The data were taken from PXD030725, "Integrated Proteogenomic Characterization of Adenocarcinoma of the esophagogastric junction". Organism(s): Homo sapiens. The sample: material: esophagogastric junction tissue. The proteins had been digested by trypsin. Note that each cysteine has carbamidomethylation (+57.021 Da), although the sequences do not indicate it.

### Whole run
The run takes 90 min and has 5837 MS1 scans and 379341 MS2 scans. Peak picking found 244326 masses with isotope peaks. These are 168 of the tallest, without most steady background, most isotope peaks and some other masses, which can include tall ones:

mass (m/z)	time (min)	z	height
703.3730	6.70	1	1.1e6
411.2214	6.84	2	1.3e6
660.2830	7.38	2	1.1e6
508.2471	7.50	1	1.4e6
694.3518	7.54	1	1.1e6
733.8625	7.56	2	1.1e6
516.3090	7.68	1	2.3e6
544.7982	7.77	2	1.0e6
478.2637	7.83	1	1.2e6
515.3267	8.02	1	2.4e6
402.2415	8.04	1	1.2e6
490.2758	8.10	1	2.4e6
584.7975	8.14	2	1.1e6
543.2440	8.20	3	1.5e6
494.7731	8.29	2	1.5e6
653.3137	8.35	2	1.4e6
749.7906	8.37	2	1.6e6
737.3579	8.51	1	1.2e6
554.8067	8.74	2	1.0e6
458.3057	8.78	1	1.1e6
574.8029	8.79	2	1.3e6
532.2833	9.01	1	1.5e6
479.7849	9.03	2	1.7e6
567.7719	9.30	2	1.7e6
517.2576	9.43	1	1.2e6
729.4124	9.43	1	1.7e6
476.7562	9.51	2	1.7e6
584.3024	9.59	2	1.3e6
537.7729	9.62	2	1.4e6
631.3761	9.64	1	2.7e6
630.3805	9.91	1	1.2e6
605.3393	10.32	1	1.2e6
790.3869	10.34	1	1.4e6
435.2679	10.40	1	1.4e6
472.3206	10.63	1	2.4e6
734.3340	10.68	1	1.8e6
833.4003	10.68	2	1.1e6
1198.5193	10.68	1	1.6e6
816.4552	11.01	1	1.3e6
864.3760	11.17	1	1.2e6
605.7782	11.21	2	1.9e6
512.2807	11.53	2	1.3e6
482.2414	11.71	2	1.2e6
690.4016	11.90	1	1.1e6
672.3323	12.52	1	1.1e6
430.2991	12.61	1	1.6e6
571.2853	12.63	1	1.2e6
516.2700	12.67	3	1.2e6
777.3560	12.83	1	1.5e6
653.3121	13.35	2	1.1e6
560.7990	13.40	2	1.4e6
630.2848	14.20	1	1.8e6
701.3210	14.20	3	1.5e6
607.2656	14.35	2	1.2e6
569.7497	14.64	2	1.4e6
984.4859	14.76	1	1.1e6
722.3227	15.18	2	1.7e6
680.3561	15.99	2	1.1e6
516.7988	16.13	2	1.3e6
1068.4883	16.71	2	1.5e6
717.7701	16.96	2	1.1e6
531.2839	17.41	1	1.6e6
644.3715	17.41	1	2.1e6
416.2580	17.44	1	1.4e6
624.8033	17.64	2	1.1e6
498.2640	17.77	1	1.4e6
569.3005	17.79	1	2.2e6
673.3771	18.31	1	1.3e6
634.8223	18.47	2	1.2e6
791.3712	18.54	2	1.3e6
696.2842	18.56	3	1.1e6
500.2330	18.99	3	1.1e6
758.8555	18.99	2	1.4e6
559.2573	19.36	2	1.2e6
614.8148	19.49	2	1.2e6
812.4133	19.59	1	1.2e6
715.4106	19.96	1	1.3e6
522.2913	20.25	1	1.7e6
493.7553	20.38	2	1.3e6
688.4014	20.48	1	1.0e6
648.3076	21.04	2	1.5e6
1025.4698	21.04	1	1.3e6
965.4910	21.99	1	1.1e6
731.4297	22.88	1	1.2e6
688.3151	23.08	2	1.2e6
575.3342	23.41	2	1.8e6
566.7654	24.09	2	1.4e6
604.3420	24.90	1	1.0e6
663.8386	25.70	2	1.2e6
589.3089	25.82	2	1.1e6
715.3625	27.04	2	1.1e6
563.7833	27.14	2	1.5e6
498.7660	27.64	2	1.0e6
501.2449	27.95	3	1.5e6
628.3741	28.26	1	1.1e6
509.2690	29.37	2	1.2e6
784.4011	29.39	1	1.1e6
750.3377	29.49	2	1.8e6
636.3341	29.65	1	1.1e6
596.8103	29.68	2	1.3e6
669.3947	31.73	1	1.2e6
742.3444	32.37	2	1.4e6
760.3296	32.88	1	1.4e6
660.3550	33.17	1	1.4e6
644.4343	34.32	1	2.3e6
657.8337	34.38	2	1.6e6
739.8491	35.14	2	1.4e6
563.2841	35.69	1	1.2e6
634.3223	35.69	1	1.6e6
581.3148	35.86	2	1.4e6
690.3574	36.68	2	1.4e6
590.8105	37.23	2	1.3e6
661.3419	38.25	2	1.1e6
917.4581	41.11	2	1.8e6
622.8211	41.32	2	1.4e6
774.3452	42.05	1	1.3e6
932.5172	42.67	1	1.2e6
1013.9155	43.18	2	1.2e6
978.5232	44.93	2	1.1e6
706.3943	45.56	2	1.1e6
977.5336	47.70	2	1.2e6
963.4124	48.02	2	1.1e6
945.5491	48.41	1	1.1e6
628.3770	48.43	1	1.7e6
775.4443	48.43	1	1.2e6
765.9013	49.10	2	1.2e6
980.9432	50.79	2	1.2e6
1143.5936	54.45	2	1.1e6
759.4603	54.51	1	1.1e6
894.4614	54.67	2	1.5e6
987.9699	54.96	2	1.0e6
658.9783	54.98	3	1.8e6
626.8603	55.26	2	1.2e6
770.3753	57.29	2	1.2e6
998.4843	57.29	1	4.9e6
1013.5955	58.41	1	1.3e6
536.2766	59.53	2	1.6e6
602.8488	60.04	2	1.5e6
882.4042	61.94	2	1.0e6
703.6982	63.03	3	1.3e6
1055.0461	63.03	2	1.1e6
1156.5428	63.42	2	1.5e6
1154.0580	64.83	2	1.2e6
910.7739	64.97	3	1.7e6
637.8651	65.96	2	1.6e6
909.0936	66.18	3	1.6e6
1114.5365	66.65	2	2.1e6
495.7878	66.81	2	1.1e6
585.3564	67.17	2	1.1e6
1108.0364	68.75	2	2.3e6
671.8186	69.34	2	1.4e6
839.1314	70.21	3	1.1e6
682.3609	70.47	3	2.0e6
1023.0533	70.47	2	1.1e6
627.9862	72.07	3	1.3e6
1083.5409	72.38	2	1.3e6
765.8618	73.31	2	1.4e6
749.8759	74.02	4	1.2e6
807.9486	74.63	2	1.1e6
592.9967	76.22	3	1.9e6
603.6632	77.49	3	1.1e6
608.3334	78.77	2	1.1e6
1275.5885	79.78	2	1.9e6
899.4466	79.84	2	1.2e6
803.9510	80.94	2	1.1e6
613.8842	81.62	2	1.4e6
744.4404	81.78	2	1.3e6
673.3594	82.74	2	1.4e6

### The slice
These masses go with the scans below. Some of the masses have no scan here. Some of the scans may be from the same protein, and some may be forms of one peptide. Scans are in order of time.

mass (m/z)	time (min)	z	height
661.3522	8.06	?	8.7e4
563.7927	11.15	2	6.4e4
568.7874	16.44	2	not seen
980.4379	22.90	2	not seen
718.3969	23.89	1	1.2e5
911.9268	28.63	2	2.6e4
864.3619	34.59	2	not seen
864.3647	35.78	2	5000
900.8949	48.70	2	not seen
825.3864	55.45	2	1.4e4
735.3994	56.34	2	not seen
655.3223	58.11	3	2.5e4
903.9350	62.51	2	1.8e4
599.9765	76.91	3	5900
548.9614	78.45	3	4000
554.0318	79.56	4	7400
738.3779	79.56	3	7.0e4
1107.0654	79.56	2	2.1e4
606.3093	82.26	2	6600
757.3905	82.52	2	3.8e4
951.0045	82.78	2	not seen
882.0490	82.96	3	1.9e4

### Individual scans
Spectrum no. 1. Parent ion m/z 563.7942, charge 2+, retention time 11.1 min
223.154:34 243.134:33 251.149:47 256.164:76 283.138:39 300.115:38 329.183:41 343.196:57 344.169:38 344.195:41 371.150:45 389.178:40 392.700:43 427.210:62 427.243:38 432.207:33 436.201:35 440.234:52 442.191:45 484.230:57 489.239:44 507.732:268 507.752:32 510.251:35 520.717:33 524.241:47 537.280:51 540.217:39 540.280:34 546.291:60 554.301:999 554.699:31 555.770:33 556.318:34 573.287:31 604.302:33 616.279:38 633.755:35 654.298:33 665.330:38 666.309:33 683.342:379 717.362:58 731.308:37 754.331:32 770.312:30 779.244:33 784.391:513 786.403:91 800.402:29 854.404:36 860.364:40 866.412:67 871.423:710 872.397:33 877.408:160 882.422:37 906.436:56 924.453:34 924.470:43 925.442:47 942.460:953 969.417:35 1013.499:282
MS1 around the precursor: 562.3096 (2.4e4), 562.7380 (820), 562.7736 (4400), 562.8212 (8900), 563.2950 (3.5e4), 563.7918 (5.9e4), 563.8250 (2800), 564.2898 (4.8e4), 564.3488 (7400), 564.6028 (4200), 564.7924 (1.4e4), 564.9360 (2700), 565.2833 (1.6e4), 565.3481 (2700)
Fragment annotation:
554.301,y5
683.342,y6 +E
784.391,y7 +T
392.700,y7++
871.423,y8 +S
942.460,y9 +A
1013.499,y10 +A
256.164,b3 +LAA
343.196,b4 +S
573.287,b6 +TE
537.280,y5-NH3
665.330,y6-H2O
666.309,y6-NH3
854.404,y8-NH3
427.210,y8-H2O++
924.453,y9-H2O
925.442,y9-NH3
283.138,internal PQG
First choice: LAASTEPQGPR
How sure: 99%
Alternatives: none

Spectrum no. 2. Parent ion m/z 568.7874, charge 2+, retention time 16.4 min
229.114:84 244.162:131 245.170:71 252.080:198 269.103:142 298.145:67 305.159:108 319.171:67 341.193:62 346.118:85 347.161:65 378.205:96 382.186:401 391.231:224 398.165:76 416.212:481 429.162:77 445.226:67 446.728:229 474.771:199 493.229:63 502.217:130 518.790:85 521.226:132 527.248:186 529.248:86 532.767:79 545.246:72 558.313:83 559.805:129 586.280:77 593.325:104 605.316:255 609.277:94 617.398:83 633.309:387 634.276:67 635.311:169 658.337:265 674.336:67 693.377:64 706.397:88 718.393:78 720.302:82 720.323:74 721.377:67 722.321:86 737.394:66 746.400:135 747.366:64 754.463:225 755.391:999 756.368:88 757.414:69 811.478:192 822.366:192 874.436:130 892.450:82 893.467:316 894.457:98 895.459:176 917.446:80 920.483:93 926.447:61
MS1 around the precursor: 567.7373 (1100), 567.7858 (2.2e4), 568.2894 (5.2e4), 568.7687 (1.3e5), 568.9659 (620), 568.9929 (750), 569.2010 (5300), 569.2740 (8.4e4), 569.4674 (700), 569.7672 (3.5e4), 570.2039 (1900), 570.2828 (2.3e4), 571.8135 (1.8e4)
Fragment annotation:
416.212,y4
545.246,y5 +E
658.337,y6 +I
755.391,y7 +P
378.205,y7++
892.450,y8 +H
446.728,y8++
382.186,b3 +LMH
721.377,b6 +PIE
527.248,y5-H2O
737.394,y7-H2O
874.436,y8-H2O
693.377,a6
First choice: LMHPIEPGDK
How sure: 99%
Alternatives: none
Likely also present: TSHGHLIFPK (2+, m/z 568.81): y3 391.231, y5 617.398, b6 633.309, y6 754.463, y7 811.478

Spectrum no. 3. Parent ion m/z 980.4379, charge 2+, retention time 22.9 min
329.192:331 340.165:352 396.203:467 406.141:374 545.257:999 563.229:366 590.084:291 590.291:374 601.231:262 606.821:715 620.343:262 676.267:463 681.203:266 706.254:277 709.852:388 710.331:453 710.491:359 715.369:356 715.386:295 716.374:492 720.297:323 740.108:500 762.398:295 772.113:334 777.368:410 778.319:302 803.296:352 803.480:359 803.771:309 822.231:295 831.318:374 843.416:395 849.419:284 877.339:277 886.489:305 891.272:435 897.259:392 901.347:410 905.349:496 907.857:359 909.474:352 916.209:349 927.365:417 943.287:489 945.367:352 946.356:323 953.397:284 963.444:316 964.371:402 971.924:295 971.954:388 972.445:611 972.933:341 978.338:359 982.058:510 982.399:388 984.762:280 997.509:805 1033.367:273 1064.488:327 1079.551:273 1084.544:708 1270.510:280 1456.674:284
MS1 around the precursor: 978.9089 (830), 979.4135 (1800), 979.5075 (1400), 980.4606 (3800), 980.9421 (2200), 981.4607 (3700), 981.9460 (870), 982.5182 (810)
Fragment annotation:
329.192,y3 +GPR
545.257,y5 +SE
715.369,y7 +GL
843.416,y9 +GA
997.509,y11 +PG
1084.544,y12 +S
406.141,b4
676.267,b8
601.231,b7-H2O
945.367,b11-H2O
971.924,parent-NH3++
First choice: GTSCVGGGAESPGGAGLSEGPR
How sure: 90%
Alternatives: none

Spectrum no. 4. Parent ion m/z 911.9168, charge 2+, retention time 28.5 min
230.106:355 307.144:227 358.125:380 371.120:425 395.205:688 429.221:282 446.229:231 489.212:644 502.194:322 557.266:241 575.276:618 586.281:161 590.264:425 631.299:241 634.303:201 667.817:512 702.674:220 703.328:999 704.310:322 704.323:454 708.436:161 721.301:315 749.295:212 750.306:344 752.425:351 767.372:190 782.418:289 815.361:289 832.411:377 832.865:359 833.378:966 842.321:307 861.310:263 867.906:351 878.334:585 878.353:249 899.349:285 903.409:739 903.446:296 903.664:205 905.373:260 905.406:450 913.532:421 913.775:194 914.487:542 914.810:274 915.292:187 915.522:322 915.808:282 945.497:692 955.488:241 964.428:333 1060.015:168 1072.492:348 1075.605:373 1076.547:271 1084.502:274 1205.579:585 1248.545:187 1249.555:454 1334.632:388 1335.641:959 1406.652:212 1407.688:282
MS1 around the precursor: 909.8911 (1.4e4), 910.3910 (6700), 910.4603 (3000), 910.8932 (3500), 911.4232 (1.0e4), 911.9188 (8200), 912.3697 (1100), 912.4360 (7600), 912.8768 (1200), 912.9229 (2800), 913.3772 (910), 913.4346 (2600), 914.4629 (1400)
Fragment annotation:
446.229,y4
575.276,y5 +E
704.323,y6 +E
832.411,y7 +K
945.497,y8 +L
1205.579,y10 +ME
1334.632,y11 +E
667.817,y11++
703.328,y12++ +A
767.372,y13++ +Q
489.212,b5
749.295,b7 +EM
878.334,b8 +E
1248.545,b11 +LKE
557.266,y5-H2O
861.310,b8-NH3
721.301,a7
903.409,parent-NH3++
First choice: ASMQAEMELKEEEAAR
How sure: 99%
Alternatives: none

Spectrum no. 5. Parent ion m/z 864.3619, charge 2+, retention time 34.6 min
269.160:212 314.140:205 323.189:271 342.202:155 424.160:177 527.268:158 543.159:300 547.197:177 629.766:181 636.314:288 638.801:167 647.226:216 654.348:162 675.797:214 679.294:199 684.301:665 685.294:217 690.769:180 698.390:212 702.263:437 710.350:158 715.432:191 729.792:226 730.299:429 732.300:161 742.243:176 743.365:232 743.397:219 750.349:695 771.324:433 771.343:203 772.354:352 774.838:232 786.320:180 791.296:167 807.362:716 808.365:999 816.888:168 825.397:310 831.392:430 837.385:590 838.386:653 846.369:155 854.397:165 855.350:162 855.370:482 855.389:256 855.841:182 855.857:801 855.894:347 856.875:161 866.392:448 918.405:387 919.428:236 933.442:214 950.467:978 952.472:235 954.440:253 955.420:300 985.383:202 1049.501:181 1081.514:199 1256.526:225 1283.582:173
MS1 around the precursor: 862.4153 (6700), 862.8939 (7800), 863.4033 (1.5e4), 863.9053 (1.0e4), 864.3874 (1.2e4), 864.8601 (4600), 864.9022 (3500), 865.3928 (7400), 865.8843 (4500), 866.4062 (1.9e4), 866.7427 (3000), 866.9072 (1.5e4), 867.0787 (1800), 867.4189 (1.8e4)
Fragment annotation:
636.314,y5
750.349,y6 +N
837.385,y7 +S
950.467,y8 +L
1081.514,y9 +M
771.343,y14++
647.226,b7
933.442,y8-NH3
543.159,b6-NH3
855.370,parent-H2O++
855.857,parent-NH3++
First choice: ADSN[Deamidated]GNSMLSNQDAFR
How sure: 60%
Alternatives: ADSNGN[Deamidated]SMLSNQDAFR 30%
The site of the modification is ambiguous.

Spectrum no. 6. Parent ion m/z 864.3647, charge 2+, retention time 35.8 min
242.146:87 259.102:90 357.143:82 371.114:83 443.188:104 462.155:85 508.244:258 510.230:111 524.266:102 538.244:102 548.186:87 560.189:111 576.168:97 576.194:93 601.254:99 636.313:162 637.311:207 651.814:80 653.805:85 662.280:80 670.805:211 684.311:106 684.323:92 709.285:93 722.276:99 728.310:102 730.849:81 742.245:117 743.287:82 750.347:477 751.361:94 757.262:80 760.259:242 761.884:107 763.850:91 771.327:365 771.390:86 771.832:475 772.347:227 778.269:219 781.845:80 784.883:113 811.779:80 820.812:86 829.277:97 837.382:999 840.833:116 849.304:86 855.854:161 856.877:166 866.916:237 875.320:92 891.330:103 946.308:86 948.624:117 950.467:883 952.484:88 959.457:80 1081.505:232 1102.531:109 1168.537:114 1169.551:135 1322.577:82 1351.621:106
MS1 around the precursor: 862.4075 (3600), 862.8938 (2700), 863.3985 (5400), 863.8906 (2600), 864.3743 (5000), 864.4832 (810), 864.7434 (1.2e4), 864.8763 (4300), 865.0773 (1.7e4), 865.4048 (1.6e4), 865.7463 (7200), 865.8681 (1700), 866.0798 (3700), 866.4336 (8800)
Fragment annotation:
508.244,y4
636.313,y5 +Q
750.347,y6 +N
837.382,y7 +S
950.467,y8 +L
1081.505,y9 +M
1168.537,y10 +S
771.327,y14++
560.189,b6
778.269,b8 +SM
1322.577,y12-NH3
371.114,b4-H2O
760.259,b8-H2O
855.854,parent-NH3++
259.102,internal GNS
771.832,y14++ iso1
First choice: ADSN[Deamidated]GNSMLSNQDAFR
How sure: 90%
Alternatives: ADSNGN[Deamidated]SMLSNQDAFR 5%
The site of the modification is ambiguous.

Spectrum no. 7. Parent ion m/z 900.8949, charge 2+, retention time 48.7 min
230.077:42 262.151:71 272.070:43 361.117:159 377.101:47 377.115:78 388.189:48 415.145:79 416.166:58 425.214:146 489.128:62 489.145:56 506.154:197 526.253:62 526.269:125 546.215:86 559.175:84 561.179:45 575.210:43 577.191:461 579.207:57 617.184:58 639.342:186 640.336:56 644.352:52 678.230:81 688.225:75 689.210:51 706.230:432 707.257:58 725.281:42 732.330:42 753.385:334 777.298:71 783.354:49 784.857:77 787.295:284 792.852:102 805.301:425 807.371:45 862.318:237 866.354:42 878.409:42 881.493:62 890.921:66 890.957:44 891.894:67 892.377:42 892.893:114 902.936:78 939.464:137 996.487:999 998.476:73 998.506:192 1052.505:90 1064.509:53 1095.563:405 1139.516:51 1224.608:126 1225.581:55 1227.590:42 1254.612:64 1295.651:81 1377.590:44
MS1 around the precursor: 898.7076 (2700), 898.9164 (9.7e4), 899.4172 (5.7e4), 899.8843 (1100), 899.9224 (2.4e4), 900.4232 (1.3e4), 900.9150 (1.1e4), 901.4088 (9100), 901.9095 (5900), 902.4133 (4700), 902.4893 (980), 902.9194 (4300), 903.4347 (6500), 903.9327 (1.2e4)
Fragment annotation:
262.151,y2 +SR
425.214,y3 +Y
526.269,y4 +T
639.342,y5 +L
753.385,y6 +N
939.464,y7 +W
996.487,y8 +G
1095.563,y9 +V
1224.608,y10 +E
1295.651,y11 +A
792.852,y13++ +CE
377.115,b3 +SEC
506.154,b4 +E
577.191,b5 +A
706.230,b6 +E
805.301,b7 +V
862.318,b8 +G
559.175,b5-H2O
688.225,b6-H2O
787.295,b7-H2O
891.894,parent-H2O++
892.377,parent-NH3++
361.117,internal CEA
First choice: SECEAEVGWNLTYSR
How sure: 99%
Alternatives: none

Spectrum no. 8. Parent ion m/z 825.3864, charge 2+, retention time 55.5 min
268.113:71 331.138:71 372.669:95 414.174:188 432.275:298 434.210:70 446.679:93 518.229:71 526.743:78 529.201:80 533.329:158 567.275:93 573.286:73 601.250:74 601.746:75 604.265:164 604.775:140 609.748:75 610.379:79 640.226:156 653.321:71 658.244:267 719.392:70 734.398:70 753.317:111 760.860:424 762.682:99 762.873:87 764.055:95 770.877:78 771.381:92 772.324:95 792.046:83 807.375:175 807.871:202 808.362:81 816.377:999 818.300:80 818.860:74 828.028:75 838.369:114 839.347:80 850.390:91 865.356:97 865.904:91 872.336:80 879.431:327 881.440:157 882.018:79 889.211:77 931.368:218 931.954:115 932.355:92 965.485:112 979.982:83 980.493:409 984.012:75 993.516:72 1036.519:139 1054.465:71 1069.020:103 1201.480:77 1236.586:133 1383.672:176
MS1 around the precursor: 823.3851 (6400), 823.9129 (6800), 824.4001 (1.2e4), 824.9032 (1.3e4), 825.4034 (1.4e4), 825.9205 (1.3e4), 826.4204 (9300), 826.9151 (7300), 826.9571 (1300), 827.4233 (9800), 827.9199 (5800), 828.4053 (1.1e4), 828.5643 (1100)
Fragment annotation:
432.275,y4
533.329,y5 +T
879.431,y7 +CW
1236.586,y10 +DEL
1383.672,y11 +F
760.860,y12++ +H
414.174,b3 +EHF
529.201,b4 +D
658.244,b5 +E
931.368,b7 +LC
609.748,b9++ +WT
640.226,b5-H2O
753.317,b6-H2O
816.377,parent-H2O++
First choice: EHFDELCWTLTAK
How sure: 99%
Alternatives: none

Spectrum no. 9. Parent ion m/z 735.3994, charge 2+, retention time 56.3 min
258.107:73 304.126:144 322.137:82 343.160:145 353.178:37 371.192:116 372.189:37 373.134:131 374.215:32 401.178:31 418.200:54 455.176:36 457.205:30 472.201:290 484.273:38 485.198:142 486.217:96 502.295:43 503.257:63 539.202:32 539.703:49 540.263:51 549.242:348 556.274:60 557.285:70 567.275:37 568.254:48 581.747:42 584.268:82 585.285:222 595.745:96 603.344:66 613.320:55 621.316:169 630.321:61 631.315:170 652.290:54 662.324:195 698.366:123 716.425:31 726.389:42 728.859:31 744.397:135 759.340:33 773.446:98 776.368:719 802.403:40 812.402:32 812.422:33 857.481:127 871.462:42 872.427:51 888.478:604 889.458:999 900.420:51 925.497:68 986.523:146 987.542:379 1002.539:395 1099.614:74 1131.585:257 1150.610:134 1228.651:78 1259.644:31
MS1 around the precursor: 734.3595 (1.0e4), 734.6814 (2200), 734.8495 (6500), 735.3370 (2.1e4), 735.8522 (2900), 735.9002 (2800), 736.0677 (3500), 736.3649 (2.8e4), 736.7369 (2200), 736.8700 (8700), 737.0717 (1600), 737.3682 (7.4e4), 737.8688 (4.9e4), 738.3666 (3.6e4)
Fragment annotation:
374.215,y3 +AQR
503.257,y4 +E
631.315,y5 +Q
744.397,y6 +L
857.481,y7 +L
986.523,y8 +E
1099.614,y9 +L
1228.651,y10 +E
371.192,b3 +LQE
484.273,b4 +L
613.320,b5 +E
353.178,b3-H2O
1150.610,b10-NH3
First choice: LQELELLQEAQR
How sure: 99%
Alternatives: none

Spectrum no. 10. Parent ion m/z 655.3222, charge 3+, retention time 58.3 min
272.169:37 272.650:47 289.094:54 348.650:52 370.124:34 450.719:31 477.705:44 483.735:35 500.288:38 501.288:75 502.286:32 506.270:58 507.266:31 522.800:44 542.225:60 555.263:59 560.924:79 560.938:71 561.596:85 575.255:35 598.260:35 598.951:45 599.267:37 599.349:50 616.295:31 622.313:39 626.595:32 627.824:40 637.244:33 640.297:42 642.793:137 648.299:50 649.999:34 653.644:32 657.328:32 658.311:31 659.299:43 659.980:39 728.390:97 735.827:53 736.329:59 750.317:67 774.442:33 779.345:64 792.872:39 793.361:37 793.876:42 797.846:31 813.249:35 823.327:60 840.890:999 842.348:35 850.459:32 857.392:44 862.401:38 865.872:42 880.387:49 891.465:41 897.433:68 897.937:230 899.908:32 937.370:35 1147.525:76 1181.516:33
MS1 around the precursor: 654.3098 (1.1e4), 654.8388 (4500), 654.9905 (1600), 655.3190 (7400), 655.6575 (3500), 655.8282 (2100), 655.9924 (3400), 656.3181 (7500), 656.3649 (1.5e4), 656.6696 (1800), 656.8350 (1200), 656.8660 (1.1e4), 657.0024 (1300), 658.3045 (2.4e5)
Fragment annotation:
500.288,y4
599.349,y5 +V
728.390,y6 +E
1147.525,y9 +CCV
642.793,y10++ +H
735.827,y12++ +DA
840.890,y14++ +PL
897.433,y15++ +I
736.329,y12++ iso1
First choice: GIIPLDAHCCVEVLPDR
How sure: 99%
Alternatives: none

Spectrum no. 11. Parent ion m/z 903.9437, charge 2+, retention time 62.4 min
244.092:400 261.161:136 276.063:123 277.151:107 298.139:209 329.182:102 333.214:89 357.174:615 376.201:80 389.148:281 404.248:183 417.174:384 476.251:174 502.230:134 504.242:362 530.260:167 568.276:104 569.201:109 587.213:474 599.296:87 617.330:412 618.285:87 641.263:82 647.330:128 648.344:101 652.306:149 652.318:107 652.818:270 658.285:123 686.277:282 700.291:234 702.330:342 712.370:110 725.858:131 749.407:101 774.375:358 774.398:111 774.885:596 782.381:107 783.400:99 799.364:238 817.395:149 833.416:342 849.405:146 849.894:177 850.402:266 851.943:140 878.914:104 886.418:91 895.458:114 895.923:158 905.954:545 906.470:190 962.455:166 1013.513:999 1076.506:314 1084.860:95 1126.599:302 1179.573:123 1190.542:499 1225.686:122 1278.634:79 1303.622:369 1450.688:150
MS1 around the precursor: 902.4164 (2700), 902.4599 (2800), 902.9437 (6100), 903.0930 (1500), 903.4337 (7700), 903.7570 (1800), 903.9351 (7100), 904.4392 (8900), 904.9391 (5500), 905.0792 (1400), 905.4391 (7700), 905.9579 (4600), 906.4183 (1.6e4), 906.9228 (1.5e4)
Fragment annotation: no assignments
First choice: no confident match

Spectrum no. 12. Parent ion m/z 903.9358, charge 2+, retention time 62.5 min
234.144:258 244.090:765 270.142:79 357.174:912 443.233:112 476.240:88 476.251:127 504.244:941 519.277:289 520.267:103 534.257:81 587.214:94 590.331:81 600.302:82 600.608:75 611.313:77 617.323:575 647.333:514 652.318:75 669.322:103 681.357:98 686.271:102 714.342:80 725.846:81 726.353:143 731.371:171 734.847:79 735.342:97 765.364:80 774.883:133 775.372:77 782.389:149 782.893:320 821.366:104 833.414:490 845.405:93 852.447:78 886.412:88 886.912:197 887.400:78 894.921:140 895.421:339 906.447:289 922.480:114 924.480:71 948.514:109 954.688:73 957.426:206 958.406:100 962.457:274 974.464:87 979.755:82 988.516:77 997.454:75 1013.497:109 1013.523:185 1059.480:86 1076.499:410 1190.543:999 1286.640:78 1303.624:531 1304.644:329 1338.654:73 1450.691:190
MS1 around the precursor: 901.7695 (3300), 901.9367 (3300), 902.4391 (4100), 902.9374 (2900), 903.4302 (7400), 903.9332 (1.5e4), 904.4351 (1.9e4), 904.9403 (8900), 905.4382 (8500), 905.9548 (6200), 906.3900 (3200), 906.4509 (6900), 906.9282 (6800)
Fragment annotation:
974.464,y8
1190.543,y10 +TD
669.322,y11++ +F
1450.691,y12 +L
725.846,y12++
782.389,y13++ +L
244.090,b2 +EN
357.174,b3 +L
617.323,b5 +LF
833.414,b7 +TD
962.457,b8 +E
1076.499,b9 +N
957.426,y8-NH3
600.302,b5-NH3
894.921,parent-H2O++
895.421,parent-NH3++
726.353,y12++ iso1
First choice: ENLLFTDENDNLEIK
How sure: 90%
Alternatives: none

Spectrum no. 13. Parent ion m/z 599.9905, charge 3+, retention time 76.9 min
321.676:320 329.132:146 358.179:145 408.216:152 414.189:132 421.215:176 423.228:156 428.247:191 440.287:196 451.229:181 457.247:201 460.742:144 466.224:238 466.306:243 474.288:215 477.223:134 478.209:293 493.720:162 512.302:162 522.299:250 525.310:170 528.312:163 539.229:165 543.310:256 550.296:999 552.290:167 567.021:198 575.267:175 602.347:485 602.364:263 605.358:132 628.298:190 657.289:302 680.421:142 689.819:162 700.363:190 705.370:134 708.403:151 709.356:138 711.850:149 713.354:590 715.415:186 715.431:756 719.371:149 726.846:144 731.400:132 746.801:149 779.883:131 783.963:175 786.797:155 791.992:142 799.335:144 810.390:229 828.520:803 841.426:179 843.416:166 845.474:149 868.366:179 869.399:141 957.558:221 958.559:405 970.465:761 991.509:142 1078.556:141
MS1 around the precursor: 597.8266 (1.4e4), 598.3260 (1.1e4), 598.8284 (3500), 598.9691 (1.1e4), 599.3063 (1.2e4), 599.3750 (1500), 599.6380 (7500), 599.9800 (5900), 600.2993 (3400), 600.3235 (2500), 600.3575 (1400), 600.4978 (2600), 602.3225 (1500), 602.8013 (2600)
Fragment annotation:
474.288,y4
602.347,y5 +Q
715.431,y6 +I
828.520,y7 +L
957.558,y8 +E
543.310,y9++ +Q
451.229,b4
550.296,b5 +V
713.354,b6 +Y
841.426,b7 +Q
421.215,b7++
970.465,b8 +E
477.223,b8-NH3++
711.850,b12-NH3++
522.299,a5
First choice: AIHEVYQELIQDVLK
How sure: 99%
Alternatives: none

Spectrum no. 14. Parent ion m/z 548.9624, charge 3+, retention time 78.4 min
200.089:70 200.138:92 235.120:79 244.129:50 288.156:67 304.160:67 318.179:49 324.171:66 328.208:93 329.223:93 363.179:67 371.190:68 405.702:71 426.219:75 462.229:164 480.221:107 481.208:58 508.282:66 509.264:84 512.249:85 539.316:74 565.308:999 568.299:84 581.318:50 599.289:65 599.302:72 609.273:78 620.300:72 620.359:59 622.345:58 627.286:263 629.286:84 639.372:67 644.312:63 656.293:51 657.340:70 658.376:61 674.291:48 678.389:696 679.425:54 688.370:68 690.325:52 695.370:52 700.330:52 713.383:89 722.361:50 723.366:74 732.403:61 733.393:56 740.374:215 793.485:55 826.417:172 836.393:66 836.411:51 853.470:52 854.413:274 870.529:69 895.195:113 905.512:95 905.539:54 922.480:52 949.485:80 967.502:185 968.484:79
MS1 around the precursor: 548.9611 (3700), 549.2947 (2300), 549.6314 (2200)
Fragment annotation:
508.282,y4
565.308,y5 +G
678.389,y6 +I
905.512,y8 +NL
235.120,b2 +HP
480.221,b5 +SSA
627.286,b6 +F
740.374,b7 +L
854.413,b8 +N
967.502,b9 +L
609.273,b6-H2O
722.361,b7-H2O
836.411,b8-H2O
949.485,b9-H2O
599.289,a6
826.417,a8
318.179,internal IGF
First choice: HPSSAFLNLIGFVSR
How sure: 99%
Alternatives: none

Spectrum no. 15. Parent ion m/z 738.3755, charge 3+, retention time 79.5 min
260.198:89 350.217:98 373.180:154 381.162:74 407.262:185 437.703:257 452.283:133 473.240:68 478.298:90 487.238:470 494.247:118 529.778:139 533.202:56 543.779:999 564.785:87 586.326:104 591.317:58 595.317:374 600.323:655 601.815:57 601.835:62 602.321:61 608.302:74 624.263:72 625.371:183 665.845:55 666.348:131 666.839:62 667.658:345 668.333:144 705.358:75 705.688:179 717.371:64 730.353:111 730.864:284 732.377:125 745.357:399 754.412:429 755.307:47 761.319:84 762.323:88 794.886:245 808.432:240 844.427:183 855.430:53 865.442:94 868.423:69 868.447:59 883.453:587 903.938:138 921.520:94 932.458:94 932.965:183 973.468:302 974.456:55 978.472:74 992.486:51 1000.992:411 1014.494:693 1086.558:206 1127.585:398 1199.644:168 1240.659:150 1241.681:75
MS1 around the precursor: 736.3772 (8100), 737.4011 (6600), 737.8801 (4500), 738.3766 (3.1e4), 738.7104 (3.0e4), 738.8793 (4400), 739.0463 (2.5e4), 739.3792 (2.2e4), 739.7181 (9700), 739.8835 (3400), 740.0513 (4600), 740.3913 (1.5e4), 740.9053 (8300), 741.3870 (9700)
Fragment annotation:
260.198,y2 +LK
407.262,y3 +F
478.298,y4 +A
625.371,y5 +F
754.412,y6 +E
883.453,y7 +E
1014.494,y8 +M
1127.585,y9 +L
1240.659,y10 +L
932.458,y15++
1000.992,y16++ +H
667.658,y16+++
705.358,y17+++ +L
350.217,b3 +VLH
608.302,b5 +EE
745.357,b6 +H
373.180,b6++
844.427,b7 +V
973.468,b8 +E
487.238,b8++
1086.558,b9 +L
543.779,b9++
1199.644,b10 +L
600.323,b10++
665.845,b11++ +M
730.353,b12++ +E
794.886,b13++ +E
868.423,b14++ +F
903.938,b15++ +A
865.442,y7-H2O
992.486,y16-NH3++
591.317,b10-H2O++
732.377,parent-H2O+++
705.688,y17+++ iso1
932.965,y15++ iso1
First choice: VLHEEHVELLMEEFAFLK
How sure: 99%
Alternatives: none

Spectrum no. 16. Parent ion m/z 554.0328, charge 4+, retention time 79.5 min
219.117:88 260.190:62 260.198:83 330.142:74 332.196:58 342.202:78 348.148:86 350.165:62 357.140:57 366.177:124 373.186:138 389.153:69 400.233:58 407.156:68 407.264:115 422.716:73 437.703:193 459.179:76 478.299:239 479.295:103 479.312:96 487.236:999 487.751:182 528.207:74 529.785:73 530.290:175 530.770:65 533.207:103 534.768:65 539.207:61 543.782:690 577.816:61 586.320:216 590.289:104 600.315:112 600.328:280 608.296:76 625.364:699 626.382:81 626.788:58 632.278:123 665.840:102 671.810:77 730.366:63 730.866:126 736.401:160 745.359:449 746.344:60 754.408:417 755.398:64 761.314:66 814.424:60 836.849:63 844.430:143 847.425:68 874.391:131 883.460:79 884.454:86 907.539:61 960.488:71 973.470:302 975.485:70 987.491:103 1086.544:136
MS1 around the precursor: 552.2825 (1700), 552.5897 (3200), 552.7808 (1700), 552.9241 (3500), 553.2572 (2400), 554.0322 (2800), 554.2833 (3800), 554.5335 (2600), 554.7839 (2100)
Same neutral mass as scan 15, in a different charge state and at about the same time. Recurring here: that scan's b11++, b12++, y2, y3, y4, y5, y6 and y7.
Fragment annotation:
260.198,y2 +LK
407.264,y3 +F
478.299,y4 +A
625.364,y5 +F
754.408,y6 +E
883.460,y7 +E
608.296,b5
745.359,b6 +H
373.186,b6++
844.430,b7 +V
422.716,b7++
973.470,b8 +E
487.236,b8++
1086.544,b9 +L
543.782,b9++
600.328,b10++ +L
665.840,b11++ +M
730.366,b12++ +E
736.401,y6-H2O
590.289,b5-H2O
534.768,b9-H2O++
332.196,internal AFL
342.202,internal VEL
366.177,internal EHV
533.207,internal HEEH
First choice: VLHEEHVELLMEEFAFLK
How sure: 99%
Alternatives: none

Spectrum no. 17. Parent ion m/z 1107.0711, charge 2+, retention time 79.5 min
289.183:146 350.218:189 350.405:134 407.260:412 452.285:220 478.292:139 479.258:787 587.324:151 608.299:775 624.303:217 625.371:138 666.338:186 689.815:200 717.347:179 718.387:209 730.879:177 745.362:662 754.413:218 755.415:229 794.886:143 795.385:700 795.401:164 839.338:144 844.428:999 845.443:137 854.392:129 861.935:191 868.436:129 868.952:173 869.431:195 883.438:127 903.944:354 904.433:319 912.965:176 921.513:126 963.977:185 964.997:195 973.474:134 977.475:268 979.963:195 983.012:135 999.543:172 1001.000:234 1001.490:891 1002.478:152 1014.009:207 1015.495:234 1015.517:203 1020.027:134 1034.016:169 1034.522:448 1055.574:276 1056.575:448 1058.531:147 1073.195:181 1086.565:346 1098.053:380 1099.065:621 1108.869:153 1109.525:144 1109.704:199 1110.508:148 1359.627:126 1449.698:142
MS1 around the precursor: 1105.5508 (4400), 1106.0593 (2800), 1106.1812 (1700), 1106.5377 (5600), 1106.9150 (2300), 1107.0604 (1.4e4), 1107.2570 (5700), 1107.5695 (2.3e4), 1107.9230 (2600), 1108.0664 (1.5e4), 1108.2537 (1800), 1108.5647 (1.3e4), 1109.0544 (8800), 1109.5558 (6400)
Same neutral mass as scan 15, in a different charge state and at about the same time. Recurring here: scan 15's b9, b13++, b14++, b15++, y3, y5, y6 and y16++.
Fragment annotation:
407.260,y3 +FLK
625.371,y5 +FA
754.413,y6 +E
1001.000,y16++
350.218,b3 +VLH
479.258,b4 +E
608.299,b5 +E
745.362,b6 +H
844.428,b7 +V
973.474,b8 +E
1086.565,b9 +L
794.886,b13++
868.436,b14++ +F
903.944,b15++ +A
977.475,b16++ +F
1034.016,b17++ +L
1098.053,parent-H2O++
First choice: VLHEEHVELLMEEFAFLK
How sure: 99%
Alternatives: none

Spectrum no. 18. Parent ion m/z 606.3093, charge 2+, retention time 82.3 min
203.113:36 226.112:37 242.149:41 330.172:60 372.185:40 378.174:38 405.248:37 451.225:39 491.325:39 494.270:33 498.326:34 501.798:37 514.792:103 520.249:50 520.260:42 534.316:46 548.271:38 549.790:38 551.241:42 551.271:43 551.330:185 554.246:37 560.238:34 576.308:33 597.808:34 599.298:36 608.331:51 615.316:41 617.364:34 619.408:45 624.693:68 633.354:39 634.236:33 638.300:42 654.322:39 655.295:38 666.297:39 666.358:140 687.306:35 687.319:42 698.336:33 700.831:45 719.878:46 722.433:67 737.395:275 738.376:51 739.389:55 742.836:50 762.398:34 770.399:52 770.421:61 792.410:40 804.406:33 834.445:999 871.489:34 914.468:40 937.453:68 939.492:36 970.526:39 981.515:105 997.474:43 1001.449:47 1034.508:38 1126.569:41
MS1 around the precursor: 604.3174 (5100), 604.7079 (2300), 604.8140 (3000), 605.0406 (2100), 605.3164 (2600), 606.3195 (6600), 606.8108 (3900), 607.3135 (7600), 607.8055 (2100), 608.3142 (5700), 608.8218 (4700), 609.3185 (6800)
Fragment annotation:
666.358,y6
737.395,y7 +A
834.445,y8 +P
981.515,y9 +F
First choice: [Delta:H(2)C(2)]-FGFPAFSGISR
How sure: 35%
Alternatives: none

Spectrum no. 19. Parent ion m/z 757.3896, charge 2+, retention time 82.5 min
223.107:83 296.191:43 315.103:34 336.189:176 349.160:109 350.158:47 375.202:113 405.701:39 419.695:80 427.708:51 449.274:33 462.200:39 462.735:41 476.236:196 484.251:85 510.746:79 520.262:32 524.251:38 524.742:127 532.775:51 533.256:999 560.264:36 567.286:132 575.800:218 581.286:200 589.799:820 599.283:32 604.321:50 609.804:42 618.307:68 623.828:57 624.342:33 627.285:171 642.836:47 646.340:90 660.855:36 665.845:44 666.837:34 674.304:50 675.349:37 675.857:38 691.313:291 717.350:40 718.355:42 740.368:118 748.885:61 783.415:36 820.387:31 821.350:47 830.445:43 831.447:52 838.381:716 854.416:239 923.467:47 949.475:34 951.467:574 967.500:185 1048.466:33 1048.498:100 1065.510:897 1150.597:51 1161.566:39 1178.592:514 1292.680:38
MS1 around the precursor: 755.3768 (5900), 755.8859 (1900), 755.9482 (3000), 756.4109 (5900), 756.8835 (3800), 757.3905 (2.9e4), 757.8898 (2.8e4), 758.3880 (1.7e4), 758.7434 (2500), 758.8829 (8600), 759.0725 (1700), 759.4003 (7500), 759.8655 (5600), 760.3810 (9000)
Fragment annotation:
223.107,y2 +GF
336.189,y3 +I
449.274,y4 +L
349.160,b3 +NPH
691.313,b7
838.381,b8 +F
419.695,b8++
951.467,b9 +L
476.236,b9++
1065.510,b10 +N
1178.592,b11 +L
589.799,b11++
646.340,b12++ +I
642.836,y12-H2O++
821.350,b8-NH3
524.251,b10-H2O++
524.742,b10-NH3++
1161.566,b11-NH3
581.286,b11-NH3++
665.845,b13-H2O++
923.467,a9
1150.597,a11
748.885,parent-NH3++
375.202,internal FLN
First choice: NPHPSSAFLNLIGF
How sure: 99%
Alternatives: none

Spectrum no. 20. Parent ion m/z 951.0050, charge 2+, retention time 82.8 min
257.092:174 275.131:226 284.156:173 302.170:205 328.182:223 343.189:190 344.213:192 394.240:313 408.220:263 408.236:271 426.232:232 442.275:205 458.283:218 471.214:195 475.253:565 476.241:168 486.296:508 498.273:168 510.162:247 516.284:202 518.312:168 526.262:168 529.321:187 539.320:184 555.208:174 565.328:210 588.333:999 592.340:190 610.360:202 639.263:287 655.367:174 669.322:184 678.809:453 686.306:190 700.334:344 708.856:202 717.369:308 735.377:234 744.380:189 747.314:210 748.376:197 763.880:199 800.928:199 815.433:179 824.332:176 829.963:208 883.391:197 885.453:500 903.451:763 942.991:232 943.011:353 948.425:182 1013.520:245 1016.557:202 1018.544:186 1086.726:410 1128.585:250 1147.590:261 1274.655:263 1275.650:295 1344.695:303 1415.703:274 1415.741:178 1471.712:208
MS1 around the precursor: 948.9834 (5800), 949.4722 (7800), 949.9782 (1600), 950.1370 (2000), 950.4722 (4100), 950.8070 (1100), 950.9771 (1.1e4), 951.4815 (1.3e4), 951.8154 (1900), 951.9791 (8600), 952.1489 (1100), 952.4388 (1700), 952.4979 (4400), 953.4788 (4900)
Fragment annotation:
475.253,y4
588.333,y5 +L
717.369,y6 +E
903.451,y7 +W
1016.557,y8 +L
1344.695,y11 +AQE
1415.703,y12 +A
302.170,b3 +TLS
486.296,b5 +LA
885.453,b9
735.377,y13-NH3++
284.156,b3-H2O
539.320,b6-H2O
610.360,b7-H2O
First choice: TLSLAAAQELWELAEQK
How sure: 99%
Alternatives: none

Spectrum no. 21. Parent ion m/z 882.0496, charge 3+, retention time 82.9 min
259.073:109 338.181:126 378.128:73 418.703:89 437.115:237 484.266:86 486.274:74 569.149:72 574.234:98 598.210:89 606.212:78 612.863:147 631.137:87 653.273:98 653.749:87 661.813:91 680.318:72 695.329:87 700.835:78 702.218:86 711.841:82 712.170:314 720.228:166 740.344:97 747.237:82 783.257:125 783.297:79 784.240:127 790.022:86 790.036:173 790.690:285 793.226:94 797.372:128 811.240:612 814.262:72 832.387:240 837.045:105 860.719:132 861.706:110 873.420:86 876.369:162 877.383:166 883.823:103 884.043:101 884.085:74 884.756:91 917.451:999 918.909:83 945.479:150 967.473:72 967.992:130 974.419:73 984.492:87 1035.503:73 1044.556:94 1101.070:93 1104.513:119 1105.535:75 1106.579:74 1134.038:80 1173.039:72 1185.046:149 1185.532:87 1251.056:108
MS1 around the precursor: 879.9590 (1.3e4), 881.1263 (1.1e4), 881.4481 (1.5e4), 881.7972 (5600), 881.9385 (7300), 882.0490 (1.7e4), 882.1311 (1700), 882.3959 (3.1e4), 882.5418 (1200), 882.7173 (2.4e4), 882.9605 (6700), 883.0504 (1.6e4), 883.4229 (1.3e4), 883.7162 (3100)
Fragment annotation:
338.181,y2 +YR
695.329,y5 +DIE
832.387,y6 +H
945.479,y7 +L
917.451,y15++
1104.513,y18++ +CDV
790.022,y19+++ +C
437.115,b3 +M[Oxidation]EC
712.170,b5 +CD
811.240,b6 +V
259.073,b2-H2O
747.237,b6-CH4SO
793.226,b6-H2O
860.719,parent-CH4SO+++
876.369,parent-NH3+++
First choice: M[Oxidation]ECCDVPAETLYDVLHDIEYR
How sure: 90%
Alternatives: none

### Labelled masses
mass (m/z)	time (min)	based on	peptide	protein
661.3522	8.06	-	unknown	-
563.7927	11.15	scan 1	LAASTEPQGPR	STARD10
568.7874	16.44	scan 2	LMHPIEPGDK	DEF6
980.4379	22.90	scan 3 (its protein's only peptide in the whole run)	GTSCVGGGAESPGGAGLSEGPR	INAFM1 (rests on one peptide)
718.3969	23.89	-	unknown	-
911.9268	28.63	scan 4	ASMQAEMELKEEEAAR	DEF6
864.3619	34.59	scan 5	ADSN[Deamidated]GNSMLSNQDAFR (site uncertain)	DEF6
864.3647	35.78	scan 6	ADSN[Deamidated]GNSMLSNQDAFR (site uncertain)	DEF6
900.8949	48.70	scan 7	SECEAEVGWNLTYSR	STARD10
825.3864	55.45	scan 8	EHFDELCWTLTAK	DEF6
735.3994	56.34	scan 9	LQELELLQEAQR	DEF6
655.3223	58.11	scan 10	GIIPLDAHCCVEVLPDR	DEF6
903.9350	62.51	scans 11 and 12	ENLLFTDENDNLEIK	RPS6KA5
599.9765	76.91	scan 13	AIHEVYQELIQDVLK	DEF6
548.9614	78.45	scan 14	HPSSAFLNLIGFVSR	BLVRA
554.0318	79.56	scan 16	VLHEEHVELLMEEFAFLK	BLVRA
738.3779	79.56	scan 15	VLHEEHVELLMEEFAFLK	BLVRA
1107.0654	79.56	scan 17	VLHEEHVELLMEEFAFLK	BLVRA
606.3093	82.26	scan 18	[Delta:H(2)C(2)]-FGFPAFSGISR (only a guess)	BLVRA, if the peptide is right
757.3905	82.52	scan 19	NPHPSSAFLNLIGF	BLVRA
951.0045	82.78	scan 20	TLSLAAAQELWELAEQK	BLVRA
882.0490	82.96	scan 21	M[Oxidation]ECCDVPAETLYDVLHDIEYR	STARD10

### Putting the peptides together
- Scans 1, 7 and 21: 3 peptides of START domain-containing protein 10 (STARD10, Q9Y365). These scans cover residues 4-14, 35-49 and 72-92 of its 291 residues.
- Scans 2, 4, 5, 6, 8, 9, 10 and 13: 7 peptides of Differentially expressed in FDCP 6 homolog (DEF6, Q9H4E7). These scans cover residues 88-100, 105-120, 205-219, 258-274, 361-372, 408-423 and 550-559 of its 631 residues.
- Scans 14, 15, 16, 17, 19 and 20: 4 peptides of Biliverdin reductase A (BLVRA, P53004). These scans cover residues 29-45, 101-117 and 120-137 of its 296 residues. Scan 18 may belong here too.